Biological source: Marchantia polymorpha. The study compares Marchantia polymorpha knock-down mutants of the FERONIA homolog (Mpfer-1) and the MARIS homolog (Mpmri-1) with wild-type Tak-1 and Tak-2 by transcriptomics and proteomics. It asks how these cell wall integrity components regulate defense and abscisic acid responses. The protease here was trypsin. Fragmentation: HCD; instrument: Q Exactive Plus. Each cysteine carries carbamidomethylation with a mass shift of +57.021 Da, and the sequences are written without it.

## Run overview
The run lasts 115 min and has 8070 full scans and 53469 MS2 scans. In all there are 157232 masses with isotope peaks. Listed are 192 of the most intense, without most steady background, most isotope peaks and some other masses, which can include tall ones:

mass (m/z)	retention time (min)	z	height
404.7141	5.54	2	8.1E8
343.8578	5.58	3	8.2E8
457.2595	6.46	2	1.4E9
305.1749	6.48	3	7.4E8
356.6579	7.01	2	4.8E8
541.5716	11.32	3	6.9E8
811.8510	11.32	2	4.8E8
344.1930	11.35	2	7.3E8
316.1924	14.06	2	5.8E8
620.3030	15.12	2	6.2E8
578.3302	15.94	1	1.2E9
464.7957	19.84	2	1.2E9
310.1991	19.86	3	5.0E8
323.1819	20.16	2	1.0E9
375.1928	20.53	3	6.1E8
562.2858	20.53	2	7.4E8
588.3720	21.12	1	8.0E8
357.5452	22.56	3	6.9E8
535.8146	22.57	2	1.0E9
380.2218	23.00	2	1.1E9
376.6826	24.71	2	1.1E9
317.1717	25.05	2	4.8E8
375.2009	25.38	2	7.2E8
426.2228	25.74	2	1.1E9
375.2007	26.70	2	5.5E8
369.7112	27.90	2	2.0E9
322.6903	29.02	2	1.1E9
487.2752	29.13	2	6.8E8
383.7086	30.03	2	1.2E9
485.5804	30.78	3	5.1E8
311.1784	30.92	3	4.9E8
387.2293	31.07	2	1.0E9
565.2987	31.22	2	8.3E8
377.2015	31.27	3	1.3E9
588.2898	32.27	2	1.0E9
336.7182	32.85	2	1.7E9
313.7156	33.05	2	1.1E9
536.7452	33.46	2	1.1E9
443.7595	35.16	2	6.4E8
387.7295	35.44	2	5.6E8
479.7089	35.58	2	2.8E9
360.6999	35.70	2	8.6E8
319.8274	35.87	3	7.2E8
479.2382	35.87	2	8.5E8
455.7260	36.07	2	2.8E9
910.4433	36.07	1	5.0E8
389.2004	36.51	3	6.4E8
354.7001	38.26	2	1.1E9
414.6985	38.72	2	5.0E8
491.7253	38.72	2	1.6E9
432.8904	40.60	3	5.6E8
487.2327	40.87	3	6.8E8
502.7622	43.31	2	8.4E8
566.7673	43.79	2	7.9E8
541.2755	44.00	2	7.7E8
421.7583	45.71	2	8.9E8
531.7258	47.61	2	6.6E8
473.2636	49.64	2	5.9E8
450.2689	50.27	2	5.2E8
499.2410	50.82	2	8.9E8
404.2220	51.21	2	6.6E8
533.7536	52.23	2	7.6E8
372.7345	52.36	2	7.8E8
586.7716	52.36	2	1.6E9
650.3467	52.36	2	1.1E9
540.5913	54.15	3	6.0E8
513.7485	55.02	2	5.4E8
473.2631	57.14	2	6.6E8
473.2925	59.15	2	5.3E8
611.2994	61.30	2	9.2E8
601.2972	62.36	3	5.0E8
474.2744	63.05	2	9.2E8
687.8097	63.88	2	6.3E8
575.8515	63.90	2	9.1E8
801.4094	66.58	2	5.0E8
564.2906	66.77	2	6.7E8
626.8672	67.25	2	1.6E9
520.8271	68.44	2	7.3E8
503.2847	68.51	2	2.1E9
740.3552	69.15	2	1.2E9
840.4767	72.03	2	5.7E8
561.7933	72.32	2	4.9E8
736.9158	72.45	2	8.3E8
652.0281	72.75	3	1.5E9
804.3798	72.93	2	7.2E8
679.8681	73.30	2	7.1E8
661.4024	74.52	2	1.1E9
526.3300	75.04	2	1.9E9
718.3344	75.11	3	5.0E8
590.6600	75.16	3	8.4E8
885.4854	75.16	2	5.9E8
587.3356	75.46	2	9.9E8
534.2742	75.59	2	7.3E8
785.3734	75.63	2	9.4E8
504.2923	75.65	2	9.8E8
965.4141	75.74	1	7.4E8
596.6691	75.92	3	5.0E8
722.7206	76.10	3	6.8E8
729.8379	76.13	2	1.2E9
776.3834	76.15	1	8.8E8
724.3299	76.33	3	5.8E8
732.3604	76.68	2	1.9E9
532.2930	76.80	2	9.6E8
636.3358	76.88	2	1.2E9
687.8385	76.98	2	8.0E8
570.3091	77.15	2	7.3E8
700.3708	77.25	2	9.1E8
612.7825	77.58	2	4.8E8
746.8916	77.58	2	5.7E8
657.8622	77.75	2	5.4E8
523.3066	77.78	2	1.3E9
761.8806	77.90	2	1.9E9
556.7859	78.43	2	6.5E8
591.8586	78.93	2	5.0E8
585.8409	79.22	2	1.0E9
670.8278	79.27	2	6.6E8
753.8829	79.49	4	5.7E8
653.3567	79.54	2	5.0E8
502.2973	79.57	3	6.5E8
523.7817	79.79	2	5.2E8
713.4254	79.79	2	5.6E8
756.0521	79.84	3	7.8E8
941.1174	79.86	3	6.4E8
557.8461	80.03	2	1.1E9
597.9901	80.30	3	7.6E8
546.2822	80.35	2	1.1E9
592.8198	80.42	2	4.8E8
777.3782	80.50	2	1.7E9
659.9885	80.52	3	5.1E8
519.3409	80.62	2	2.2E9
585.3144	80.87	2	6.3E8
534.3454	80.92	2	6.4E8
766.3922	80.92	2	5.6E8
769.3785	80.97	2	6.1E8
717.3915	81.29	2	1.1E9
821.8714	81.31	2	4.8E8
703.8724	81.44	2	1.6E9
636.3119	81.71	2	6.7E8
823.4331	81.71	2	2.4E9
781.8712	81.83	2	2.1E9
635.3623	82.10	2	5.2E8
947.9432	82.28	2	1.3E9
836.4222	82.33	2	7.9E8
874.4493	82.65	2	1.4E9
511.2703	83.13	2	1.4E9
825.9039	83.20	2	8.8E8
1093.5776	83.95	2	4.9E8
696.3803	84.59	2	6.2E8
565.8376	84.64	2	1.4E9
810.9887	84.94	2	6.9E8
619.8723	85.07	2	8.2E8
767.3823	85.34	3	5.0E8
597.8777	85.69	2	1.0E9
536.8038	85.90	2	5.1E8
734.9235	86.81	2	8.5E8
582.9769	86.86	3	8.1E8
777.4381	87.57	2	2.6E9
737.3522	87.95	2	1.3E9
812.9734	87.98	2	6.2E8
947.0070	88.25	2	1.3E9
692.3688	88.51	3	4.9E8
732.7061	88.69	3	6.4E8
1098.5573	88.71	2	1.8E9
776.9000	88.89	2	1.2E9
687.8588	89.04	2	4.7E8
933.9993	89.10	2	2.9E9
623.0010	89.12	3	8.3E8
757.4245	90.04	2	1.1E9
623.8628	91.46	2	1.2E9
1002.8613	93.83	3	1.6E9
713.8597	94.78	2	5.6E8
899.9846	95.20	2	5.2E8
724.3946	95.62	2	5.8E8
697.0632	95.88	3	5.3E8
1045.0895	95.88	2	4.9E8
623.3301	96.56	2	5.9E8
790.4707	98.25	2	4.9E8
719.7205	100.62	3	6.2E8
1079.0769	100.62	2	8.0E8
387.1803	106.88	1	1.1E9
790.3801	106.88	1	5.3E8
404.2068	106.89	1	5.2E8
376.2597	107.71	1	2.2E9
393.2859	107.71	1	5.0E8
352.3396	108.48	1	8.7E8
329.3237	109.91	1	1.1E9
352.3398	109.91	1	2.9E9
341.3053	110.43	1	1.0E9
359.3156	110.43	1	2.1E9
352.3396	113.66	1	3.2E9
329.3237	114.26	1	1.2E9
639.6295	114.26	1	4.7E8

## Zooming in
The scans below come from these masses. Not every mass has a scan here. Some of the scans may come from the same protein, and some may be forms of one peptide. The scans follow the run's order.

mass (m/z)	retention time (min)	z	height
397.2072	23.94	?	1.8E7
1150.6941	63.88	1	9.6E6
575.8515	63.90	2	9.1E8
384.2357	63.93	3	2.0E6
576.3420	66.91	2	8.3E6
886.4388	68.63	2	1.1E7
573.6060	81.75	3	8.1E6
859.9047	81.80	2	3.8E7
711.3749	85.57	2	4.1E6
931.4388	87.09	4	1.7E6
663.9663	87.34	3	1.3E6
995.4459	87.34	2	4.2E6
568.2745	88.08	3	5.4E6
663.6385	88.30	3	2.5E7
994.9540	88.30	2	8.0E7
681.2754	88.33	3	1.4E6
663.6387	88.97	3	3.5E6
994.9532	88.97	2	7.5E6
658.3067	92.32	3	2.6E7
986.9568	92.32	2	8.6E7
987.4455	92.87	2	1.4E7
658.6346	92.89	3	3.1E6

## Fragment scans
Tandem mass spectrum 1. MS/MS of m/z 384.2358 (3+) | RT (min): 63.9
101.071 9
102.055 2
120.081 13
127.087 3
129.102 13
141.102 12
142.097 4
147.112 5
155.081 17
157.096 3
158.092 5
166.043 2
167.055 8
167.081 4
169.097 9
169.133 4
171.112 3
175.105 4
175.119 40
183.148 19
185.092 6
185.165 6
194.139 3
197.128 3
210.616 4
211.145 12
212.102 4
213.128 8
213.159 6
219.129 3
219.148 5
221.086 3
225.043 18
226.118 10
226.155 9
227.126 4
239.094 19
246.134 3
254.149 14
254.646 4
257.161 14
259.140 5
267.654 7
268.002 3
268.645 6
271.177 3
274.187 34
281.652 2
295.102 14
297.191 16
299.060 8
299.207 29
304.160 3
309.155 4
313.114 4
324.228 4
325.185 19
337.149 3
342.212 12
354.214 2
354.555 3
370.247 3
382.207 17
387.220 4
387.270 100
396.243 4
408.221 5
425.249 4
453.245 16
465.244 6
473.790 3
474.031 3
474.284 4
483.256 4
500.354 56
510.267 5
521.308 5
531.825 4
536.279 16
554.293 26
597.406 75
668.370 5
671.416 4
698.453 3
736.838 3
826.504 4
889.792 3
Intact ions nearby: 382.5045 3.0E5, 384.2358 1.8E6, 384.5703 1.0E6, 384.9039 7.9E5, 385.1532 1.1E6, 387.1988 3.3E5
Matched peaks: immonium Q 101.071, PG-CO internal 127.087, GV-CO internal 129.102, a_2 141.102, PG internal 155.081, GV internal 157.096, y_1-NH3 158.092, b_2 169.097, y_1 175.119, PL-CO internal 183.148, IV-CO internal 185.165, y_3++ 194.139, PL internal 211.145, IV internal 213.159, b_3 226.118, PGV internal 254.149, y_2-NH3 257.161, y_2 274.187, a_4 297.191, y_5++ 299.207, PLI internal 324.228, b_4 325.185, y_3-NH3 370.247, PGVQ internal 382.207, y_3 387.270, a_5 425.249, b_5 453.245, PGVQT internal 483.256, y_4 500.354, b_6-H2O 536.279, b_6 554.293, y_5 597.406, y_6 698.453, y_7 826.504
Proposed sequence: APGVQTPLIVR - 0.99
Protein: Catalase (AXG93_3415s1390, A0A176WER9)

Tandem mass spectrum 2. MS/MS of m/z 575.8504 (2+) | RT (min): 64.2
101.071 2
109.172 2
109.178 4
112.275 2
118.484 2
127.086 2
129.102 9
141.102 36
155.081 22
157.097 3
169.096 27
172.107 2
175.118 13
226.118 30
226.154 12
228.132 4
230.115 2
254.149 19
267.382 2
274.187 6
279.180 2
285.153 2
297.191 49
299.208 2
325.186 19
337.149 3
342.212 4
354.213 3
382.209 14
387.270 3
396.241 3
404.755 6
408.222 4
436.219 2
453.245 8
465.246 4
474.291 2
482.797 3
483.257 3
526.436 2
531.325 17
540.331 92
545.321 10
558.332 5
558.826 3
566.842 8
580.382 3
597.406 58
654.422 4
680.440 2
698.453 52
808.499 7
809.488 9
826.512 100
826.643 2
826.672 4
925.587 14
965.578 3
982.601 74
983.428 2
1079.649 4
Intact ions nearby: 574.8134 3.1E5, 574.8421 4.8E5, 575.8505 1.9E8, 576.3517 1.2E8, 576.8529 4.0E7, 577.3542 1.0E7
The same neutral mass as scan 1, in a different charge state and at about the same time. The peaks in common include that scan's b_5, y_1, y_2, y_3, y_5, y_5++, y_6 and y_7.
Matched peaks: immonium Q 101.071, PG-CO internal 127.086, GV-CO internal 129.102, a_2 141.102, PG internal 155.081, GV internal 157.097, b_2 169.096, y_1 175.118, b_3 226.118, VQ internal 228.132, PGV internal 254.149, y_2 274.187, GVQ internal 285.153, a_4 297.191, y_5++ 299.208, b_4 325.186, PGVQ internal 382.209, y_3 387.270, y_7-H2O++ 404.755, b_5-NH3 436.219, b_5 453.245, y_9-H2O++ 482.797, PGVQT internal 483.257, y_10-H2O++ 531.325, y_10++ 540.331, prec-H2O++ 566.842, y_5-NH3 580.382, y_5 597.406, y_6-H2O 680.440, y_6 698.453, y_7-H2O 808.499, y_7-NH3 809.488, y_7 826.512, y_8 925.587, y_9-NH3 965.578, y_9 982.601, y_10 1079.649
Proposed sequence: APGVQTPLIVR - 0.99
Protein: Catalase (AXG93_3415s1390, A0A176WER9)

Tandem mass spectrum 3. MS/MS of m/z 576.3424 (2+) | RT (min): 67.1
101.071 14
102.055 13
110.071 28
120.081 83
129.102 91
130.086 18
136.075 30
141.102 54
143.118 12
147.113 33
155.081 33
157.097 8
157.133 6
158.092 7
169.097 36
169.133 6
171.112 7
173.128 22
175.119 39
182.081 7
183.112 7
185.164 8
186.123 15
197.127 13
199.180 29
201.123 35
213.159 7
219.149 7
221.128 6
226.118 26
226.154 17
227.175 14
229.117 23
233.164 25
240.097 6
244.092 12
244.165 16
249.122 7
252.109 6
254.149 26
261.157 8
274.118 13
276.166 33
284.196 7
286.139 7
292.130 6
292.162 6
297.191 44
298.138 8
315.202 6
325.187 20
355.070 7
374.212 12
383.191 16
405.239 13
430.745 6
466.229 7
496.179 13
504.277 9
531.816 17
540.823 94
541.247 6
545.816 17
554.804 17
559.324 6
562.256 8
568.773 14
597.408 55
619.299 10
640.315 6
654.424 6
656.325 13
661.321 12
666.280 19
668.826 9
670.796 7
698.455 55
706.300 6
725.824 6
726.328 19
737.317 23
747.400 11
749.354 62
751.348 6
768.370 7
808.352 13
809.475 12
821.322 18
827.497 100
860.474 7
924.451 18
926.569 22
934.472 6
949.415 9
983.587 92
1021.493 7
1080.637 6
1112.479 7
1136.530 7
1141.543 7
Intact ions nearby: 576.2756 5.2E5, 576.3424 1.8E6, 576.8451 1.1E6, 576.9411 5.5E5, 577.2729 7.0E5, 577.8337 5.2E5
Against scan 2, the neutral mass is about 0.98 Da heavier. Shared peaks include that scan's b_2, b_3, b_4, y_1, y_5 and y_6. Shifted by that mass, divided by the ion's charge: scan 2's y_7 to 827.497, y_8 to 926.569, y_9 to 983.587, y_10 to 1080.637, y_10++ to 540.823.
Matched peaks: a_2 141.102, y_1-NH3 158.092, b_2 169.097, y_1 175.119, b_3 226.118, PGV internal 254.149, GVQ[Deamidated] internal 286.139, a_4 297.191, b_4 325.187, PGVQ[Deamidated] internal 383.191, y_10-H2O++ 531.816, y_10++ 540.823, y_5 597.408, y_6 698.455, b_8-H2O 747.400, y_7 827.497, y_8 926.569, y_9 983.587, y_10 1080.637
Proposed sequence: APGVQ[Deamidated]TPLIVR - 0.99
Protein: Catalase (AXG93_3415s1390, A0A176WER9)

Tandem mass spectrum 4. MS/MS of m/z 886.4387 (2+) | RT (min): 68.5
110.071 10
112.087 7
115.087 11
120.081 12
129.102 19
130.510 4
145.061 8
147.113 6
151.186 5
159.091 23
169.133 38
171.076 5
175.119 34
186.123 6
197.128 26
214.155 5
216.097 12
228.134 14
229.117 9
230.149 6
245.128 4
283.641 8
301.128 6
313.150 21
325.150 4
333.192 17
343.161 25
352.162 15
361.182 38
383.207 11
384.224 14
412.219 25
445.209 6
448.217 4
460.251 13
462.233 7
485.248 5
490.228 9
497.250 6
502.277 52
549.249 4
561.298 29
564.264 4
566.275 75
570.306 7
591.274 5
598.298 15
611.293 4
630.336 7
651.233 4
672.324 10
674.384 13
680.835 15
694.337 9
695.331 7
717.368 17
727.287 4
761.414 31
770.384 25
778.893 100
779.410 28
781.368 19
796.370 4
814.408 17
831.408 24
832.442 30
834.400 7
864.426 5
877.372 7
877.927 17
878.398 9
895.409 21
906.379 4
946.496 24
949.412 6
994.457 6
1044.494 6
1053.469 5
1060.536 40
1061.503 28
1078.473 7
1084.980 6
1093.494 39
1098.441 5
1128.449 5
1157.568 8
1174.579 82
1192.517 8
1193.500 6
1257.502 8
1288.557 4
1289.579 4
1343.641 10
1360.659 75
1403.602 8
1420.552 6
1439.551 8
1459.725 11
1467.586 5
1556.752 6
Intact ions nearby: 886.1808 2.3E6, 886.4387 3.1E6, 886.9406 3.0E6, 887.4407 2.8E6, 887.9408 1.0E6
Matched peaks: immonium R-NH3 112.087, b_2 145.061, immonium W 159.091, PV-CO internal 169.133, y_1 175.119, PV internal 197.128, b_3 216.097, WN internal 301.128, b_4 313.150, y_3 361.182, PVW internal 383.207, a_5 384.224, b_5 412.219, y_4 460.251, PVWN internal 497.250, y_5 561.298, a_6 570.306, b_6 598.298, PVWNN internal 611.293, y_12-NH3++ 672.324, y_6 674.384, y_12++ 680.835, b_7-H2O 694.337, y_7 761.414, y_14-NH3++ 770.384, y_14++ 778.893, y_15++ 814.408, prec-NH3++ 877.927, y_9 946.496, y_10 1060.536, y_11 1174.579, y_12-NH3 1343.641, y_12 1360.659, y_13 1459.725
Proposed sequence: SGAPVWNNNASLTVGER - 0.99
Protein: Catalase (AXG93_3415s1390, A0A176WER9)

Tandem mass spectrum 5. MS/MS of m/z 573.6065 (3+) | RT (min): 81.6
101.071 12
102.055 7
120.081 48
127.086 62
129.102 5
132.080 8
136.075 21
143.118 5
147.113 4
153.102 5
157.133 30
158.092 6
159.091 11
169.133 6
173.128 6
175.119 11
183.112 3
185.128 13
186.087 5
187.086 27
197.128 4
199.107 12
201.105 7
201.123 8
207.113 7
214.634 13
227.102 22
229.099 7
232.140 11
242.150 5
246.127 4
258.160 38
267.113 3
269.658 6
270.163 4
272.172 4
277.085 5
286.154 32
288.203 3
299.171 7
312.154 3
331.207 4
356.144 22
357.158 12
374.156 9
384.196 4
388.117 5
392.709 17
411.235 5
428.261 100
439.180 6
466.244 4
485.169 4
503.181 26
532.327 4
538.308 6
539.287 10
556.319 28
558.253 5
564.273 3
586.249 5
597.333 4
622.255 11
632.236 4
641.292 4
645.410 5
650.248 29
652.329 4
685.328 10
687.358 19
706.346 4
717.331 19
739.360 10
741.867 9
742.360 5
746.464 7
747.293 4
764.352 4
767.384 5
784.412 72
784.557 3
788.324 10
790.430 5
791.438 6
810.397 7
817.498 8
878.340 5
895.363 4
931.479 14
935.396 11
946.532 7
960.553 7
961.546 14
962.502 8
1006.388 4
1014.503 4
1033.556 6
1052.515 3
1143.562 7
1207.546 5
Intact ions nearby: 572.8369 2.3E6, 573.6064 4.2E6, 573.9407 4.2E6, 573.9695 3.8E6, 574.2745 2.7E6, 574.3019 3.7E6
Matched peaks: immonium Q 101.071, immonium E 102.055, immonium F 120.081, y_1-NH3 158.092, immonium W 159.091, PV-CO internal 169.133, y_1 175.119, PV internal 197.128, PE-CO internal 199.107, PM-CO internal 201.105, y_4++ 214.634, PE internal 227.102, PM internal 229.099, y_2 232.140, a_2 258.160, EM[Oxidation] internal 277.085, b_2 286.154, y_3 331.207, PEE internal 356.144, PMQ internal 357.158, y_7-NH3++ 384.196, y_7++ 392.709, y_4-NH3 411.235, y_4 428.261, y_8++ 466.244, PEEM[Oxidation] internal 503.181, y_5-NH3 539.287, y_5 556.319, b_5 641.292, PEEM[Oxidation]F internal 650.248, y_12-CH4SO++ 685.328, y_6 687.358, y_12++ 717.331, y_7-NH3 767.384, y_7 784.412, b_6 788.324, y_8 931.479, b_7 935.396, y_10-CH4SO 1143.562, y_10 1207.546
Proposed sequence: VWPEEM[Oxidation]FPMQPVGR - 0.99
Protein: Catalase (AXG93_3415s1390, A0A176WER9)
Apparently also in the isolation window: NAIINAAELASYDQVK, charge 3, m/z 573.97; its peaks: y_1 147.113, b_2 186.087, b_3 299.171, b_6 597.333, y_5 652.329, y_6 739.360, y_7 810.397

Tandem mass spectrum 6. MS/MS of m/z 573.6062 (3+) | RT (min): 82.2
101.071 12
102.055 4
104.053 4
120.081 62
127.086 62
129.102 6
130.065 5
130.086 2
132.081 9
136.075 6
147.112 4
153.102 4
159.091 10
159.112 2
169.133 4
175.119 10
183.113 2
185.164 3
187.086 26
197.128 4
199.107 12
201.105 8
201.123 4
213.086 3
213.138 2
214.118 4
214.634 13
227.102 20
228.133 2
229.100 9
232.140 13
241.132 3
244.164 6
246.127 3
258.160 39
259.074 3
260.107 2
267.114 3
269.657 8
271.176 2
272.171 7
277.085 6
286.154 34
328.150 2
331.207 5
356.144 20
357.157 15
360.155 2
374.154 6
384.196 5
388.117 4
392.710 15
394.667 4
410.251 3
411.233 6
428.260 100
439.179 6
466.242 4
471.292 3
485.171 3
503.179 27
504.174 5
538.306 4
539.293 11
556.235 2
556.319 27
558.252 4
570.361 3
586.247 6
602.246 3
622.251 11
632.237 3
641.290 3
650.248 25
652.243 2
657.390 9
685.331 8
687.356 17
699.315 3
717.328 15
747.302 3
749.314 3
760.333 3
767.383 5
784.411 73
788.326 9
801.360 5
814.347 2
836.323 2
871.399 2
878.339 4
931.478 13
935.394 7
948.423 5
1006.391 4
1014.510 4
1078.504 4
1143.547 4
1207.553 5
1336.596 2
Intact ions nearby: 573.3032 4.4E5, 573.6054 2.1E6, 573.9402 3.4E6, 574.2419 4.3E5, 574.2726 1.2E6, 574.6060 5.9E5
Same precursor as scan 5. Shared peaks include that scan's y_5, y_6, y_7, y_7++, y_8, y_8++, y_10 and y_12++.
Matched peaks: immonium Q 101.071, immonium E 102.055, immonium M 104.053, immonium F 120.081, immonium W 159.091, PV-CO internal 169.133, y_1 175.119, PV internal 197.128, PE-CO internal 199.107, PM-CO internal 201.105, y_4++ 214.634, PE internal 227.102, PM internal 229.100, y_2 232.140, a_2 258.160, EM[Oxidation]-H2O internal 259.074, MQ internal 260.107, EM[Oxidation] internal 277.085, b_2 286.154, y_3 331.207, PEE internal 356.144, PMQ internal 357.157, y_7-NH3++ 384.196, y_7++ 392.710, y_4-H2O 410.251, y_4-NH3 411.233, y_4 428.260, y_8++ 466.242, PEEM[Oxidation] internal 503.179, y_5-NH3 539.293, y_5 556.319, b_5 641.290, PEEM[Oxidation]F internal 650.248, y_12-CH4SO++ 685.331, y_6 687.356, y_12++ 717.328, PEEM[Oxidation]FP internal 747.302, a_6 760.333, y_7-NH3 767.383, y_7 784.411, b_6 788.326, y_13-H2O++ 801.360, b_7-CH4SO 871.399, y_8 931.478, b_7 935.394, y_9-CH4SO 1014.510, y_9 1078.504, y_10 1207.553, y_11 1336.596
Proposed sequence: VWPEEM[Oxidation]FPMQPVGR - 0.99
Protein: Catalase (AXG93_3415s1390, A0A176WER9)
Apparently also in the isolation window: KLEEGEDFLSVLNPK, charge 3, m/z 573.31; its peaks: y_1 147.112, y_2 244.164, y_4 471.292, y_5 570.361, y_6 657.390, b_8 948.423

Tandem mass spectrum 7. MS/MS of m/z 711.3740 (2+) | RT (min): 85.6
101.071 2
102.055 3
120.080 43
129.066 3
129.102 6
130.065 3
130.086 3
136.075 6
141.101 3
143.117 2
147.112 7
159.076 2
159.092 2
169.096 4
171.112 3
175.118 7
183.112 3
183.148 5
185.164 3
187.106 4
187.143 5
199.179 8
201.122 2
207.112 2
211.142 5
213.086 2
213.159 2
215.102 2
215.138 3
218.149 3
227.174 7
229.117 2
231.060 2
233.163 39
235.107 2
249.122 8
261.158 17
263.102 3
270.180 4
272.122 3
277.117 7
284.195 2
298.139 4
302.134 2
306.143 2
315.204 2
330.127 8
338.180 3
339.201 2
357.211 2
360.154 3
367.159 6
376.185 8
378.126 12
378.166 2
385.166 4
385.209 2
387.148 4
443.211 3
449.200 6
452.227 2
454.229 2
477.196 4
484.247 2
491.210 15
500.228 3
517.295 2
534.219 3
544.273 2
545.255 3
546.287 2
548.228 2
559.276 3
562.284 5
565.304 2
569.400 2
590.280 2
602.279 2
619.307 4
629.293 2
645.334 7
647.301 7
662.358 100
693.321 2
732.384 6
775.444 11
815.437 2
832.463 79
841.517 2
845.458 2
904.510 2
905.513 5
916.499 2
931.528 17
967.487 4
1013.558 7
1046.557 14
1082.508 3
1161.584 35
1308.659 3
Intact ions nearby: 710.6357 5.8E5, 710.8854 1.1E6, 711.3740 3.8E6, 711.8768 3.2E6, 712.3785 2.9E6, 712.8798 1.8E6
Matched peaks: immonium F 120.080, immonium Y 136.075, GI-CO internal 143.117, GI internal 171.112, y_1 175.118, IP-CO internal 183.148, DV-CO internal 187.106, IP internal 211.142, DV internal 215.102, DD internal 231.060, a_2 233.163, FD-CO internal 235.107, b_2 261.158, FD internal 263.102, VGI internal 270.180, DVG internal 272.122, DDV internal 330.127, y_2 338.180, b_3 376.185, FDD internal 378.126, DVGI internal 385.209, DDVG internal 387.148, y_3 452.227, FDDV internal 477.196, b_4 491.210, a_5 562.284, y_4 565.304, b_5 590.280, a_6 619.307, b_6-H2O 629.293, y_5-NH3 645.334, b_6 647.301, y_5 662.358, y_6 775.444, y_7-NH3 815.437, y_7 832.463, y_8 931.528, y_9 1046.557, y_10 1161.584, y_11 1308.659
Proposed sequence: LFDDVGIPLNYR - 0.99
Protein: Catalase (AXG93_3415s1390, A0A176WER9)

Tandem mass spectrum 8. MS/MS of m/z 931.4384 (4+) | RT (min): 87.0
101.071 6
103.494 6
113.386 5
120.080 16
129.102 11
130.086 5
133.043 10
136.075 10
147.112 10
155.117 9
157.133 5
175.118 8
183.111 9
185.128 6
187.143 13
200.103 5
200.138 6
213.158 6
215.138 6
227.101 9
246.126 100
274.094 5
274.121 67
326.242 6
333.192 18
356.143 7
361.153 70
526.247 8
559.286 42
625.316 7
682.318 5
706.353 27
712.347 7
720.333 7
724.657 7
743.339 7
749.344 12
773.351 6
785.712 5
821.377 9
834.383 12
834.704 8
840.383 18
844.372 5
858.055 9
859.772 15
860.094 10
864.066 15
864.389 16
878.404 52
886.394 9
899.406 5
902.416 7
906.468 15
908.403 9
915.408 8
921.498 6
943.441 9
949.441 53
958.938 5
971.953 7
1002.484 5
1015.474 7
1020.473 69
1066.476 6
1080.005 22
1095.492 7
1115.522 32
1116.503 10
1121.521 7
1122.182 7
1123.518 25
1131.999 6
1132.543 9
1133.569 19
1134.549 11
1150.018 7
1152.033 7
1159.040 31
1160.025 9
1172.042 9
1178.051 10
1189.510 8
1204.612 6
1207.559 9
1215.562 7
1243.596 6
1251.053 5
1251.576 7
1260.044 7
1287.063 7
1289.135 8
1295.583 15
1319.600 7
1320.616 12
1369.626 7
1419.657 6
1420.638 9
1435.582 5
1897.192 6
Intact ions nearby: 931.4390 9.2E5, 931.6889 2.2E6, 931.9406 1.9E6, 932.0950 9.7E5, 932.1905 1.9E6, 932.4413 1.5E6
Matched peaks: immonium Q 101.071, immonium F 120.080, y_1-H2O 129.102, y_1-NH3 130.086, a_1 133.043, y_1 147.112, AI-CO internal 157.133, AI internal 185.128, LT-CO internal 187.143, AAG internal 200.103, LT internal 215.138, PE internal 227.101, a_2 246.126, b_2 274.121, y_2 333.192, PEE internal 356.143, b_3 361.153, PEEAV internal 526.247, y_4 559.286, PEEAVV internal 625.316, y_5 706.353, y_6 821.377, b_24+++ 840.383, b_25+++ 864.066, y_7 878.404, b_8 886.394, y_8 949.441, y_9 1020.473, b_21++ 1095.492, y_32+++ 1121.521, y_10 1133.569, b_22++ 1152.033, y_11 1204.612, b_24-H2O++ 1251.053, b_24-NH3++ 1251.576, b_25-NH3++ 1287.063, b_25++ 1295.583, y_26++ 1369.626
Proposed sequence: CLSPEEAVVVGGTNHSHATQDLTDAIAAGDFPEWK - 0.90
Protein: Catalase (AXG93_3415s1390, A0A176WER9)

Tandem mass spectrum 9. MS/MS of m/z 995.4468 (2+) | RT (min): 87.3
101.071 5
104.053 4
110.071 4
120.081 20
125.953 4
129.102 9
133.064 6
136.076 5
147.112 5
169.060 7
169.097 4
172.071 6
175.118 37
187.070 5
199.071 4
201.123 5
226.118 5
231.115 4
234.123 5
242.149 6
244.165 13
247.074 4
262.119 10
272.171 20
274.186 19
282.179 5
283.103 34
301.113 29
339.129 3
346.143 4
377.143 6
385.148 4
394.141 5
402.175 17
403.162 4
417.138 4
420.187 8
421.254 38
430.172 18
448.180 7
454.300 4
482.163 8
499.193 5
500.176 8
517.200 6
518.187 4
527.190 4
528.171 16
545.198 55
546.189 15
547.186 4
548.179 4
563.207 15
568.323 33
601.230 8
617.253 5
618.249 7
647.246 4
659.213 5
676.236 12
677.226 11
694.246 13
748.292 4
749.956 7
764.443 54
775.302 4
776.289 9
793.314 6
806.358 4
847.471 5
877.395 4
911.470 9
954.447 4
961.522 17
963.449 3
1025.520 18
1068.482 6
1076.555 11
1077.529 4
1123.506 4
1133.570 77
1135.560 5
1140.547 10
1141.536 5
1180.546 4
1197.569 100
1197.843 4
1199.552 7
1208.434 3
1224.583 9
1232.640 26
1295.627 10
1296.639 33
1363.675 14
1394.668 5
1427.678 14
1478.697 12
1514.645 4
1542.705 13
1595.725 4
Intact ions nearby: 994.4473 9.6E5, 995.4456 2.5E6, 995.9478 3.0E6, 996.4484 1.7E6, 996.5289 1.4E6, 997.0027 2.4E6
Matched peaks: immonium M 104.053, immonium F 120.081, b_2-H2O 169.060, GN internal 172.071, y_1 175.118, b_2 187.070, MV internal 231.115, NF-CO internal 234.123, DM internal 247.074, NF internal 262.119, y_2 274.186, b_3-H2O 283.103, b_3 301.113, DMV internal 346.143, NFD internal 377.143, FDM internal 394.141, DMVG internal 403.162, a_4 420.187, y_3 421.254, b_4-H2O 430.172, b_4 448.180, b_5-H2O 545.198, b_5 563.207, y_4 568.323, b_6-H2O 676.236, b_6-NH3 677.226, b_6 694.246, y_6 764.443, b_7-H2O 775.302, b_7-NH3 776.289, b_7 793.314, y_7 911.470, y_8-CH4SO 961.522, prec-CH4SO++ 963.449, y_8 1025.520, y_9-CH4SO 1076.555, y_10-CH4SO 1133.570, y_9 1140.547, y_10-NH3 1180.546, y_10 1197.569, b_11-H2O 1208.434, y_11-CH4SO 1232.640, y_11 1296.639, y_12-CH4SO 1363.675, y_12 1427.678, y_13-CH4SO 1478.697, y_13 1542.705
Proposed sequence: EGNFDMVGN[Deamidated]NM[Oxidation]PVFFVR - 0.98
Protein: Catalase (AXG93_3415s1390, A0A176WER9)

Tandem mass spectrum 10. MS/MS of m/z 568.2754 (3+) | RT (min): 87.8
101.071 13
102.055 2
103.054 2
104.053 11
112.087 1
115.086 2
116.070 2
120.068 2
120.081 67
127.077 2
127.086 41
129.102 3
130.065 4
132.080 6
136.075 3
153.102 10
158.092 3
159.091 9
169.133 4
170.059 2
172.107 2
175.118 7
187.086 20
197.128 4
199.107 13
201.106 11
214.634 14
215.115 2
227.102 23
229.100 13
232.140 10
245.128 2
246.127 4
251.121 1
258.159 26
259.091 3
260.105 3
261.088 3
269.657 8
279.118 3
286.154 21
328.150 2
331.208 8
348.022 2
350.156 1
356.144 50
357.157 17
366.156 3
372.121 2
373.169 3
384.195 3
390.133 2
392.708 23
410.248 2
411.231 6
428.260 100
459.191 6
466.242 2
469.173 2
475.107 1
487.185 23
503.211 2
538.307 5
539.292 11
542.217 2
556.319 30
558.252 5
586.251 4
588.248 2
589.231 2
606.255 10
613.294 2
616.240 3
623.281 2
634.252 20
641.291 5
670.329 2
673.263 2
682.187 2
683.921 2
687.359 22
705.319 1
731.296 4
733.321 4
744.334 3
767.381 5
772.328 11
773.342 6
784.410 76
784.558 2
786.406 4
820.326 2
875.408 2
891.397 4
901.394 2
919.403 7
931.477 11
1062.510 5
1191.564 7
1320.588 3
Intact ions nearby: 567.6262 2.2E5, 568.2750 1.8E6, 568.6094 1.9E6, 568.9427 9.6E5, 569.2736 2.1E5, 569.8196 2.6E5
Compared with scan 6, this peptide measures about 15.99 Da lighter. Shared peaks include scan 6's y_4, y_4++, y_5, y_6, y_7, y_7++, y_8 and y_8++. Shifted by that mass: that scan's b_6 to 772.328, b_7 to 919.403, y_9 to 1062.510, y_10 to 1191.564.
Matched peaks: immonium Q 101.071, immonium E 102.055, immonium M 104.053, immonium R-NH3 112.087, immonium F 120.081, y_1-NH3 158.092, immonium W 159.091, PV-CO internal 169.133, y_1 175.118, PV internal 197.128, PE-CO internal 199.107, PM-CO internal 201.106, y_4++ 214.634, y_2-NH3 215.115, PE internal 227.102, PM internal 229.100, y_2 232.140, FP internal 245.128, a_2 258.159, EE internal 259.091, MQ internal 260.105, EM internal 261.088, b_2 286.154, y_3 331.208, PEE internal 356.144, PMQ internal 357.157, EEM-H2O internal 372.121, y_7-NH3++ 384.195, EEM internal 390.133, y_7++ 392.708, y_4-H2O 410.248, y_4-NH3 411.231, y_4 428.260, y_8++ 466.242, PEEM internal 487.185, y_5-NH3 539.292, y_5 556.319, a_5 613.294, b_5-H2O 623.281, PEEMF internal 634.252, b_5 641.291, y_6-NH3 670.329, y_6 687.359, a_6 744.334, y_7-NH3 767.381, b_6 772.328, y_7 784.410, b_7-H2O 901.394, b_7 919.403, y_8 931.477, y_9 1062.510, y_10 1191.564
Proposed sequence: VWPEEMFPMQPVGR - 0.99
Protein: Catalase (AXG93_3415s1390, A0A176WER9)

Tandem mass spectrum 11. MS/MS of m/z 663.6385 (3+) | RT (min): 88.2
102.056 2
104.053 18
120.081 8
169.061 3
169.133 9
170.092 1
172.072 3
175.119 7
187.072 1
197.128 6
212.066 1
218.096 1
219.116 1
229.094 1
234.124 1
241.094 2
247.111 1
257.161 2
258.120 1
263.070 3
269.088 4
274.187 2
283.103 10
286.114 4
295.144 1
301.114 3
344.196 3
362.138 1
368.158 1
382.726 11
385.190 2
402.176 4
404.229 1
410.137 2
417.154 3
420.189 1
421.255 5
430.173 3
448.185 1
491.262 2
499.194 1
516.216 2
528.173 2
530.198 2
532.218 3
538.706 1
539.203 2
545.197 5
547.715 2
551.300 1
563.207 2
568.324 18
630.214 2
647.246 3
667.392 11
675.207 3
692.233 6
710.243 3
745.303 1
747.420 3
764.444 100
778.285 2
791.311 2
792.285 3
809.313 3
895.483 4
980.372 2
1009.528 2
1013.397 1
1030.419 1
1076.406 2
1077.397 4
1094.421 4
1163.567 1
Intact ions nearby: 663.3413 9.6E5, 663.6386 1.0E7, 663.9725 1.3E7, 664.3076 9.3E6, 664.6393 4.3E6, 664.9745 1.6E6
Relative to scan 9, this peptide measures about 0.99 Da lighter. Shared peaks include that scan's b_3, b_4, b_5, y_1, y_2, y_3, y_4 and y_6.
Matched peaks: a_1 102.056, immonium M 104.053, immonium F 120.081, b_2-H2O 169.061, PV-CO internal 169.133, GN internal 172.072, y_1 175.119, b_2 187.072, PV internal 197.128, M[Oxidation]V-CO internal 219.116, NN internal 229.094, M[Oxidation]V internal 247.111, y_2-NH3 257.161, DM[Oxidation] internal 263.070, y_2 274.187, b_3-H2O 283.103, GNN internal 286.114, FF internal 295.144, b_3 301.114, PVF internal 344.196, DM[Oxidation]V internal 362.138, y_6++ 382.726, y_3-NH3 404.229, FDM[Oxidation] internal 410.137, GNNM internal 417.154, a_4 420.189, y_3 421.255, b_4-H2O 430.173, b_4 448.185, PVFF internal 491.262, b_5-H2O 545.197, y_4-NH3 551.300, b_5 563.207, y_4 568.324, y_5 667.392, b_6-H2O 692.233, b_6 710.243, y_6-NH3 747.420, y_6 764.444, b_7-NH3 792.285, b_7 809.313, y_7 895.483, b_9 980.372, y_8 1009.528, b_10-CH4SO 1030.419, b_10-H2O 1076.406, b_10-NH3 1077.397, b_10 1094.421, y_10-NH3 1163.567
Proposed sequence: EGNFDM[Oxidation]VGNNMPVFFVR - 0.99
Protein: Catalase (AXG93_3415s1390, A0A176WER9)

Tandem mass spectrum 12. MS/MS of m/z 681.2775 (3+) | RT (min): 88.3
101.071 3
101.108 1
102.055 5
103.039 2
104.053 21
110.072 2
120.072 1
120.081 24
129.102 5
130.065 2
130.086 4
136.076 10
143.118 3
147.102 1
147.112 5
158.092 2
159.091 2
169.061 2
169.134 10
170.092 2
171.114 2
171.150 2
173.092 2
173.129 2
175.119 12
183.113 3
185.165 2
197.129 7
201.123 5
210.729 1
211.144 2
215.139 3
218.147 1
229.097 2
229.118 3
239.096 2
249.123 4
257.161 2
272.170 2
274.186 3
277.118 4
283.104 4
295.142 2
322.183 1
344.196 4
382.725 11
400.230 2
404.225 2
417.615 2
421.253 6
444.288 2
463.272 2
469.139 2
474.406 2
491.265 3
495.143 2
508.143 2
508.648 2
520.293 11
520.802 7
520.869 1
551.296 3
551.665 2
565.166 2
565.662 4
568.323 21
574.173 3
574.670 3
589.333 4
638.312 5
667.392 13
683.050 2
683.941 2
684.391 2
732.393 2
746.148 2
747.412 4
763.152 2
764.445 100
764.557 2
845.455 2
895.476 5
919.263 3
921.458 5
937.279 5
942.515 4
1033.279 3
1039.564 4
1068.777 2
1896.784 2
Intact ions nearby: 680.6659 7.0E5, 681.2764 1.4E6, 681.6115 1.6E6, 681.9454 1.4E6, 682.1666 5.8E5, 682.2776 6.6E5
Against scan 11, the neutral mass is about 52.92 Da heavier. Recurring here: scan 11's y_1, y_2, y_3, y_4, y_5, y_6, y_6++ and y_7. Shifted by that mass: scan 11's b_6 to 763.152, b_9 to 1033.279.
Matched peaks: immonium M 104.053, immonium F 120.081, y_1-NH3 158.092, PV-CO internal 169.134, y_1 175.119, PV internal 197.129, y_2-NH3 257.161, y_2 274.186, FF internal 295.142, PVF internal 344.196, y_6++ 382.725, y_3-NH3 404.225, y_3 421.253, PVFF internal 491.265, y_4-NH3 551.296, y_4 568.323, y_5 667.392, y_6-NH3 747.412, b_6 763.152, y_6 764.445, y_7 895.476, b_9 1033.279
Proposed sequence: EGNFDM[Oxidation]VGNNMPVFFVR with an iron(III) ion in place of three protons (+52.911 Da) (unlocalised) - 0.90
Protein: Catalase (AXG93_3415s1390, A0A176WER9)

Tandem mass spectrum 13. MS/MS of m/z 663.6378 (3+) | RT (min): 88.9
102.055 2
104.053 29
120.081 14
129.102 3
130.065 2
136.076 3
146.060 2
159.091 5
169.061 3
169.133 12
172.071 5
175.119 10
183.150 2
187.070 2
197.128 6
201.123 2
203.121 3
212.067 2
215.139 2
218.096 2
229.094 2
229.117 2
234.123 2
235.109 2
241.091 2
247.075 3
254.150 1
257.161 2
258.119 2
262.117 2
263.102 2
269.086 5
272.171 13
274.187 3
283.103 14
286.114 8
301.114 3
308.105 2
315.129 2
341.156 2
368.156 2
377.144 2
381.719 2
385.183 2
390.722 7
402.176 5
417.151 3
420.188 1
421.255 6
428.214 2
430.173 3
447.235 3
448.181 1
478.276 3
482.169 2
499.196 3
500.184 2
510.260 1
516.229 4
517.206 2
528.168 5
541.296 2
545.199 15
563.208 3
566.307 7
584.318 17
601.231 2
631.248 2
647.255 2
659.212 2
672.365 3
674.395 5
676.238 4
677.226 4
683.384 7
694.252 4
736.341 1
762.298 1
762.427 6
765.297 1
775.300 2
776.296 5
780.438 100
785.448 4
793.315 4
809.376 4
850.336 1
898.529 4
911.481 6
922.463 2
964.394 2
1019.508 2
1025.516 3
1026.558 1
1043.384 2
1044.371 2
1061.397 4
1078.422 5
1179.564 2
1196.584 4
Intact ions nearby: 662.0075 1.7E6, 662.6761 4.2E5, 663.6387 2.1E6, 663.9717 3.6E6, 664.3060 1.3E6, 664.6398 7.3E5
The same precursor as scan 11. A modification may sit on another residue here, which would move the fragments between the two sites. The peaks in common include that scan's b_2, b_3, b_4, b_5, y_1, y_2 and y_3.
Matched peaks: a_1 102.055, immonium M 104.053, immonium F 120.081, b_2-H2O 169.061, GN internal 172.071, y_1 175.119, b_2 187.070, NN internal 229.094, NF-CO internal 234.123, FD-CO internal 235.109, DM internal 247.075, y_2-NH3 257.161, NF internal 262.117, FD internal 263.102, y_2 274.187, b_3-H2O 283.103, GNN internal 286.114, b_3 301.114, NFD internal 377.144, VGNN internal 385.183, y_6++ 390.722, GNNM internal 417.151, a_4 420.188, y_3 421.255, b_4-H2O 430.173, b_4 448.181, b_5-H2O 545.199, b_5 563.208, b_6-H2O 676.238, b_6-NH3 677.226, b_6 694.252, b_7-H2O 775.300, b_7-NH3 776.296, y_6 780.438, b_7 793.315, b_8 850.336, y_7 911.481, y_8 1025.516, b_10-NH3 1061.397, b_10 1078.422, y_10-NH3 1179.564, y_10 1196.584
Proposed sequence: EGNFDMVGNNMP[Oxidation]VFFVR - 0.90; EGNFDMVGNNM[Oxidation]PVFFVR - 0.05
These differ only in where the modification sits.
Protein: Catalase (AXG93_3415s1390, A0A176WER9)

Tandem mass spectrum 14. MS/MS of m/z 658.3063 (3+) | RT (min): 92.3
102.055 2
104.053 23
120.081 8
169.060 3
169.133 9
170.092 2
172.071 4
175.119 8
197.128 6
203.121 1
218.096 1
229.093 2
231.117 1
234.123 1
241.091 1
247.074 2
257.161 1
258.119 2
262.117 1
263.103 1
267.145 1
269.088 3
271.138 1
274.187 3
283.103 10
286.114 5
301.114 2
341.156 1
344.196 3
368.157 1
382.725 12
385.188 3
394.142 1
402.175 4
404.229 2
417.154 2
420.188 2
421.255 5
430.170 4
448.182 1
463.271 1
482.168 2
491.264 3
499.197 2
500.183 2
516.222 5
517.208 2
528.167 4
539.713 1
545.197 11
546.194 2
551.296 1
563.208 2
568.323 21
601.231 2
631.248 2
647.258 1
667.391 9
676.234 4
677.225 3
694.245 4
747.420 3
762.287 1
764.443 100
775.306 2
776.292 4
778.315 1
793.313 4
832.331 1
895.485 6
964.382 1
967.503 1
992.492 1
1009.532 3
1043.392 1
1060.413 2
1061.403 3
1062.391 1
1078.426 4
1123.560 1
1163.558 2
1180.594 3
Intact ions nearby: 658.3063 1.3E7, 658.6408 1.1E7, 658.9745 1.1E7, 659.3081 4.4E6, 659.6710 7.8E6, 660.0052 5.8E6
Against scan 13, this peptide measures about 15.99 Da lighter. The peaks in common include scan 13's b_4, b_5, b_6, b_7, b_10, y_1, y_2 and y_3. Shifted by that mass, divided by the ion's charge: scan 13's y_6 to 764.443, y_6++ to 382.725, y_7 to 895.485, y_8 to 1009.532, y_10 to 1180.594.
Matched peaks: a_1 102.055, immonium M 104.053, immonium F 120.081, b_2-H2O 169.060, PV-CO internal 169.133, GN internal 172.071, y_1 175.119, PV internal 197.128, MV-CO internal 203.121, NN internal 229.093, MV internal 231.117, NF-CO internal 234.123, DM internal 247.074, y_2-NH3 257.161, NF internal 262.117, FD internal 263.103, VGN internal 271.138, y_2 274.187, b_3-H2O 283.103, GNN internal 286.114, b_3 301.114, PVF internal 344.196, y_6++ 382.725, FDM internal 394.142, y_3-NH3 404.229, GNNM internal 417.154, a_4 420.188, y_3 421.255, b_4-H2O 430.170, b_4 448.182, PVFF internal 491.264, b_5-H2O 545.197, y_4-NH3 551.296, b_5 563.208, y_4 568.323, y_5 667.391, b_6-H2O 676.234, b_6-NH3 677.225, b_6 694.245, y_6-NH3 747.420, y_6 764.443, b_7-H2O 775.306, b_7-NH3 776.292, b_7 793.313, b_8-H2O 832.331, y_7 895.485, b_9 964.382, y_8-NH3 992.492, y_8 1009.532, b_10-H2O 1060.413, b_10-NH3 1061.403, b_10 1078.426, y_9 1123.560, y_10-NH3 1163.558, y_10 1180.594
Proposed sequence: EGNFDMVGNNMPVFFVR - 0.99
Protein: Catalase (AXG93_3415s1390, A0A176WER9)

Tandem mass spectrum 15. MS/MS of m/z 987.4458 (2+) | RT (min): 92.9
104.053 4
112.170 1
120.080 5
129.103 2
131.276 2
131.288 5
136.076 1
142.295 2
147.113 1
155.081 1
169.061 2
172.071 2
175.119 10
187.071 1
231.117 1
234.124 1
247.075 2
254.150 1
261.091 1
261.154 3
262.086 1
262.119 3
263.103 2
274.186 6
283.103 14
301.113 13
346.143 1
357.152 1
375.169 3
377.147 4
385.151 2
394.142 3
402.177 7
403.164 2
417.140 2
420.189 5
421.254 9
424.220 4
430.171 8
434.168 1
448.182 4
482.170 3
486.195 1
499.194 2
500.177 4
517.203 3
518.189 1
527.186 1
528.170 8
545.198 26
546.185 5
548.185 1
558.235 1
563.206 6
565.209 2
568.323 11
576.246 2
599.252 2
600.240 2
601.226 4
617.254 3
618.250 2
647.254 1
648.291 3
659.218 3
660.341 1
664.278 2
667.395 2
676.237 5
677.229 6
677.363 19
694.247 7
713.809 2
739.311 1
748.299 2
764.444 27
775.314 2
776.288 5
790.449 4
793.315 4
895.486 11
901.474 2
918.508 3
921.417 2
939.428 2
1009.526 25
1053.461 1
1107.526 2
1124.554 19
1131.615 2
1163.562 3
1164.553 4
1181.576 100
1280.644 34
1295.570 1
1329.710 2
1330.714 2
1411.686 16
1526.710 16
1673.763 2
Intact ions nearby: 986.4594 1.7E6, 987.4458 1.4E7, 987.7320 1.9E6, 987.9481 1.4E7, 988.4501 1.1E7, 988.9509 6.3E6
Against scan 14, the neutral mass is about 0.98 Da heavier. Shared peaks include that scan's y_1, y_2, y_3, y_4, y_5, y_6, y_7 and y_8. Shifted by that mass: that scan's y_9 to 1124.554, y_10 to 1181.576.
Matched peaks: immonium M 104.053, immonium F 120.080, b_2-H2O 169.061, GN internal 172.071, y_1 175.119, b_2 187.071, MV internal 231.117, NF-CO internal 234.124, DM internal 247.075, NF internal 262.119, FD internal 263.103, y_2 274.186, b_3-H2O 283.103, b_3 301.113, DMV internal 346.143, NFD internal 377.147, FDM internal 394.142, DMVG internal 403.164, a_4 420.189, y_3 421.254, b_4-H2O 430.171, GNFD internal 434.168, b_4 448.182, b_5-H2O 545.198, b_5-NH3 546.185, b_5 563.206, y_4 568.323, y_5 667.395, b_6-H2O 676.237, b_6-NH3 677.229, b_6 694.247, y_6 764.444, b_7-H2O 775.314, b_7-NH3 776.288, b_7 793.315, y_7 895.486, y_8 1009.526, y_9-NH3 1107.526, y_9 1124.554, y_10-NH3 1164.553, y_10 1181.576, y_11 1280.644, y_12 1411.686, y_13 1526.710
Proposed sequence: EGNFDMVGN[Deamidated]NMPVFFVR - 0.95
Protein: Catalase (AXG93_3415s1390, A0A176WER9)

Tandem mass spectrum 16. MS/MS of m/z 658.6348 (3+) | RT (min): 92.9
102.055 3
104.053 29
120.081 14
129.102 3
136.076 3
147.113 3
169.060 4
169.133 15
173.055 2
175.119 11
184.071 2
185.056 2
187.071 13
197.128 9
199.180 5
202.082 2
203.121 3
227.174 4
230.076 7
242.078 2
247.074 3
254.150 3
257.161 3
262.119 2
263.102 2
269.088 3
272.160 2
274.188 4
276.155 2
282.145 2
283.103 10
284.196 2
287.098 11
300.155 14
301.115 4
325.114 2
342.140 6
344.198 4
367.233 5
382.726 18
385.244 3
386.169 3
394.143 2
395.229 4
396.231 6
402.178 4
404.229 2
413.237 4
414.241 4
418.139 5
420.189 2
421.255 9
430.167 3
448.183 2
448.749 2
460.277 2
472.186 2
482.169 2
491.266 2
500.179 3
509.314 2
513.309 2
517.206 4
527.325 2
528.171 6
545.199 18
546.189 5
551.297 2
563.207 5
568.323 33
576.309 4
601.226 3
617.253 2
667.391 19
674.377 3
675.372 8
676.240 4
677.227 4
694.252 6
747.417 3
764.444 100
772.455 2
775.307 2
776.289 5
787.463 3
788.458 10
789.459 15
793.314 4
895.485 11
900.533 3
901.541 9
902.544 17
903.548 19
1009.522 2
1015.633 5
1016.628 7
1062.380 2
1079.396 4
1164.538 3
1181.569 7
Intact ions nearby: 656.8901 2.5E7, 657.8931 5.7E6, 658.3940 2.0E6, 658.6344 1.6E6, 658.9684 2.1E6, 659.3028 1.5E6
Same neutral mass as scan 15, at another charge and at about the same time. Shared peaks include scan 15's y_2, y_3, y_4, y_5, y_6, y_7, y_8 and y_10.
Matched peaks: a_1 102.055, immonium M 104.053, immonium F 120.081, b_2-H2O 169.060, PV-CO internal 169.133, GN[Deamidated] internal 173.055, y_1 175.119, b_2 187.071, PV internal 197.128, N[Deamidated]N-CO internal 202.082, N[Deamidated]N internal 230.076, DM internal 247.074, y_2-NH3 257.161, NF internal 262.119, FD internal 263.102, y_2 274.188, y_4-NH3++ 276.155, b_3-H2O 283.103, GN[Deamidated]N internal 287.098, b_3 301.115, PVF internal 344.198, y_6++ 382.726, VGN[Deamidated]N internal 386.169, FDM internal 394.143, y_3-NH3 404.229, GN[Deamidated]NM internal 418.139, a_4 420.189, y_3 421.255, b_4-H2O 430.167, b_4 448.183, PVFF internal 491.266, b_5-H2O 545.199, b_5-NH3 546.189, y_4-NH3 551.297, b_5 563.207, y_4 568.323, y_5 667.391, b_6-H2O 676.240, b_6-NH3 677.227, b_6 694.252, y_6-NH3 747.417, y_6 764.444, b_7-H2O 775.307, b_7-NH3 776.289, b_7 793.314, y_7 895.485, y_8 1009.522, b_10-NH3 1062.380, b_10 1079.396, y_10-NH3 1164.538, y_10 1181.569
Proposed sequence: EGNFDMVGN[Deamidated]NMPVFFVR - 0.70; EGNFDMVGNN[Deamidated]MPVFFVR - 0.25
These differ only in where the modification sits.
Protein: Catalase (AXG93_3415s1390, A0A176WER9)

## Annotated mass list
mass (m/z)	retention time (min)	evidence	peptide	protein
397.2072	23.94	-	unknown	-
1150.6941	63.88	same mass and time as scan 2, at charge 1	APGVQTPLIVR	Catalase (A0A176WER9)
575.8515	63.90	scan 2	APGVQTPLIVR	Catalase (A0A176WER9)
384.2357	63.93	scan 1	APGVQTPLIVR	Catalase (A0A176WER9)
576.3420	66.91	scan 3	APGVQ[Deamidated]TPLIVR	Catalase (A0A176WER9)
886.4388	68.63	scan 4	SGAPVWNNNASLTVGER	Catalase (A0A176WER9)
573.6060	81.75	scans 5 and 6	VWPEEM[Oxidation]FPMQPVGR	Catalase (A0A176WER9)
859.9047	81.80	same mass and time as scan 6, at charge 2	VWPEEM[Oxidation]FPMQPVGR	Catalase (A0A176WER9)
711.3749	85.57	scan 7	LFDDVGIPLNYR	Catalase (A0A176WER9)
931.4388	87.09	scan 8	CLSPEEAVVVGGTNHSHATQDLTDAIAAGDFPEWK	Catalase (A0A176WER9)
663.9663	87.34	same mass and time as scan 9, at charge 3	EGNFDMVGN[Deamidated]NM[Oxidation]PVFFVR	Catalase (A0A176WER9)
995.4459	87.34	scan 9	EGNFDMVGN[Deamidated]NM[Oxidation]PVFFVR	Catalase (A0A176WER9)
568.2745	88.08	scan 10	VWPEEMFPMQPVGR	Catalase (A0A176WER9)
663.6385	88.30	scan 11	EGNFDM[Oxidation]VGNNMPVFFVR	Catalase (A0A176WER9)
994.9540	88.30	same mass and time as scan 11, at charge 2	EGNFDM[Oxidation]VGNNMPVFFVR	Catalase (A0A176WER9)
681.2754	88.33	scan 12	EGNFDM[Oxidation]VGNNMPVFFVR with an iron(III) ion in place of three protons (+52.911 Da) (unlocalised)	Catalase (A0A176WER9)
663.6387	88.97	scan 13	EGNFDMVGNNMP[Oxidation]VFFVR (site uncertain)	Catalase (A0A176WER9)
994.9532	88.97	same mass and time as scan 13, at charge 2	EGNFDMVGNNMP[Oxidation]VFFVR (site uncertain)	Catalase (A0A176WER9)
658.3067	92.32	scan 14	EGNFDMVGNNMPVFFVR	Catalase (A0A176WER9)
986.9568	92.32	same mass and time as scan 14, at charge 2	EGNFDMVGNNMPVFFVR	Catalase (A0A176WER9)
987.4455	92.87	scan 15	EGNFDMVGN[Deamidated]NMPVFFVR	Catalase (A0A176WER9)
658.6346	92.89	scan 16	EGNFDMVGN[Deamidated]NMPVFFVR (site uncertain)	Catalase (A0A176WER9)

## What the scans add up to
- Scans 1, 2, 3, 4, 5, 6, 7, 8, 9, 10, 11, 12, 13, 14, 15 and 16: 6 peptides of Catalase (AXG93_3415s1390, A0A176WER9). These scans cover residues 86-102, 157-167, 195-211, 254-265, 299-333 and 357-370 of its 557 residues.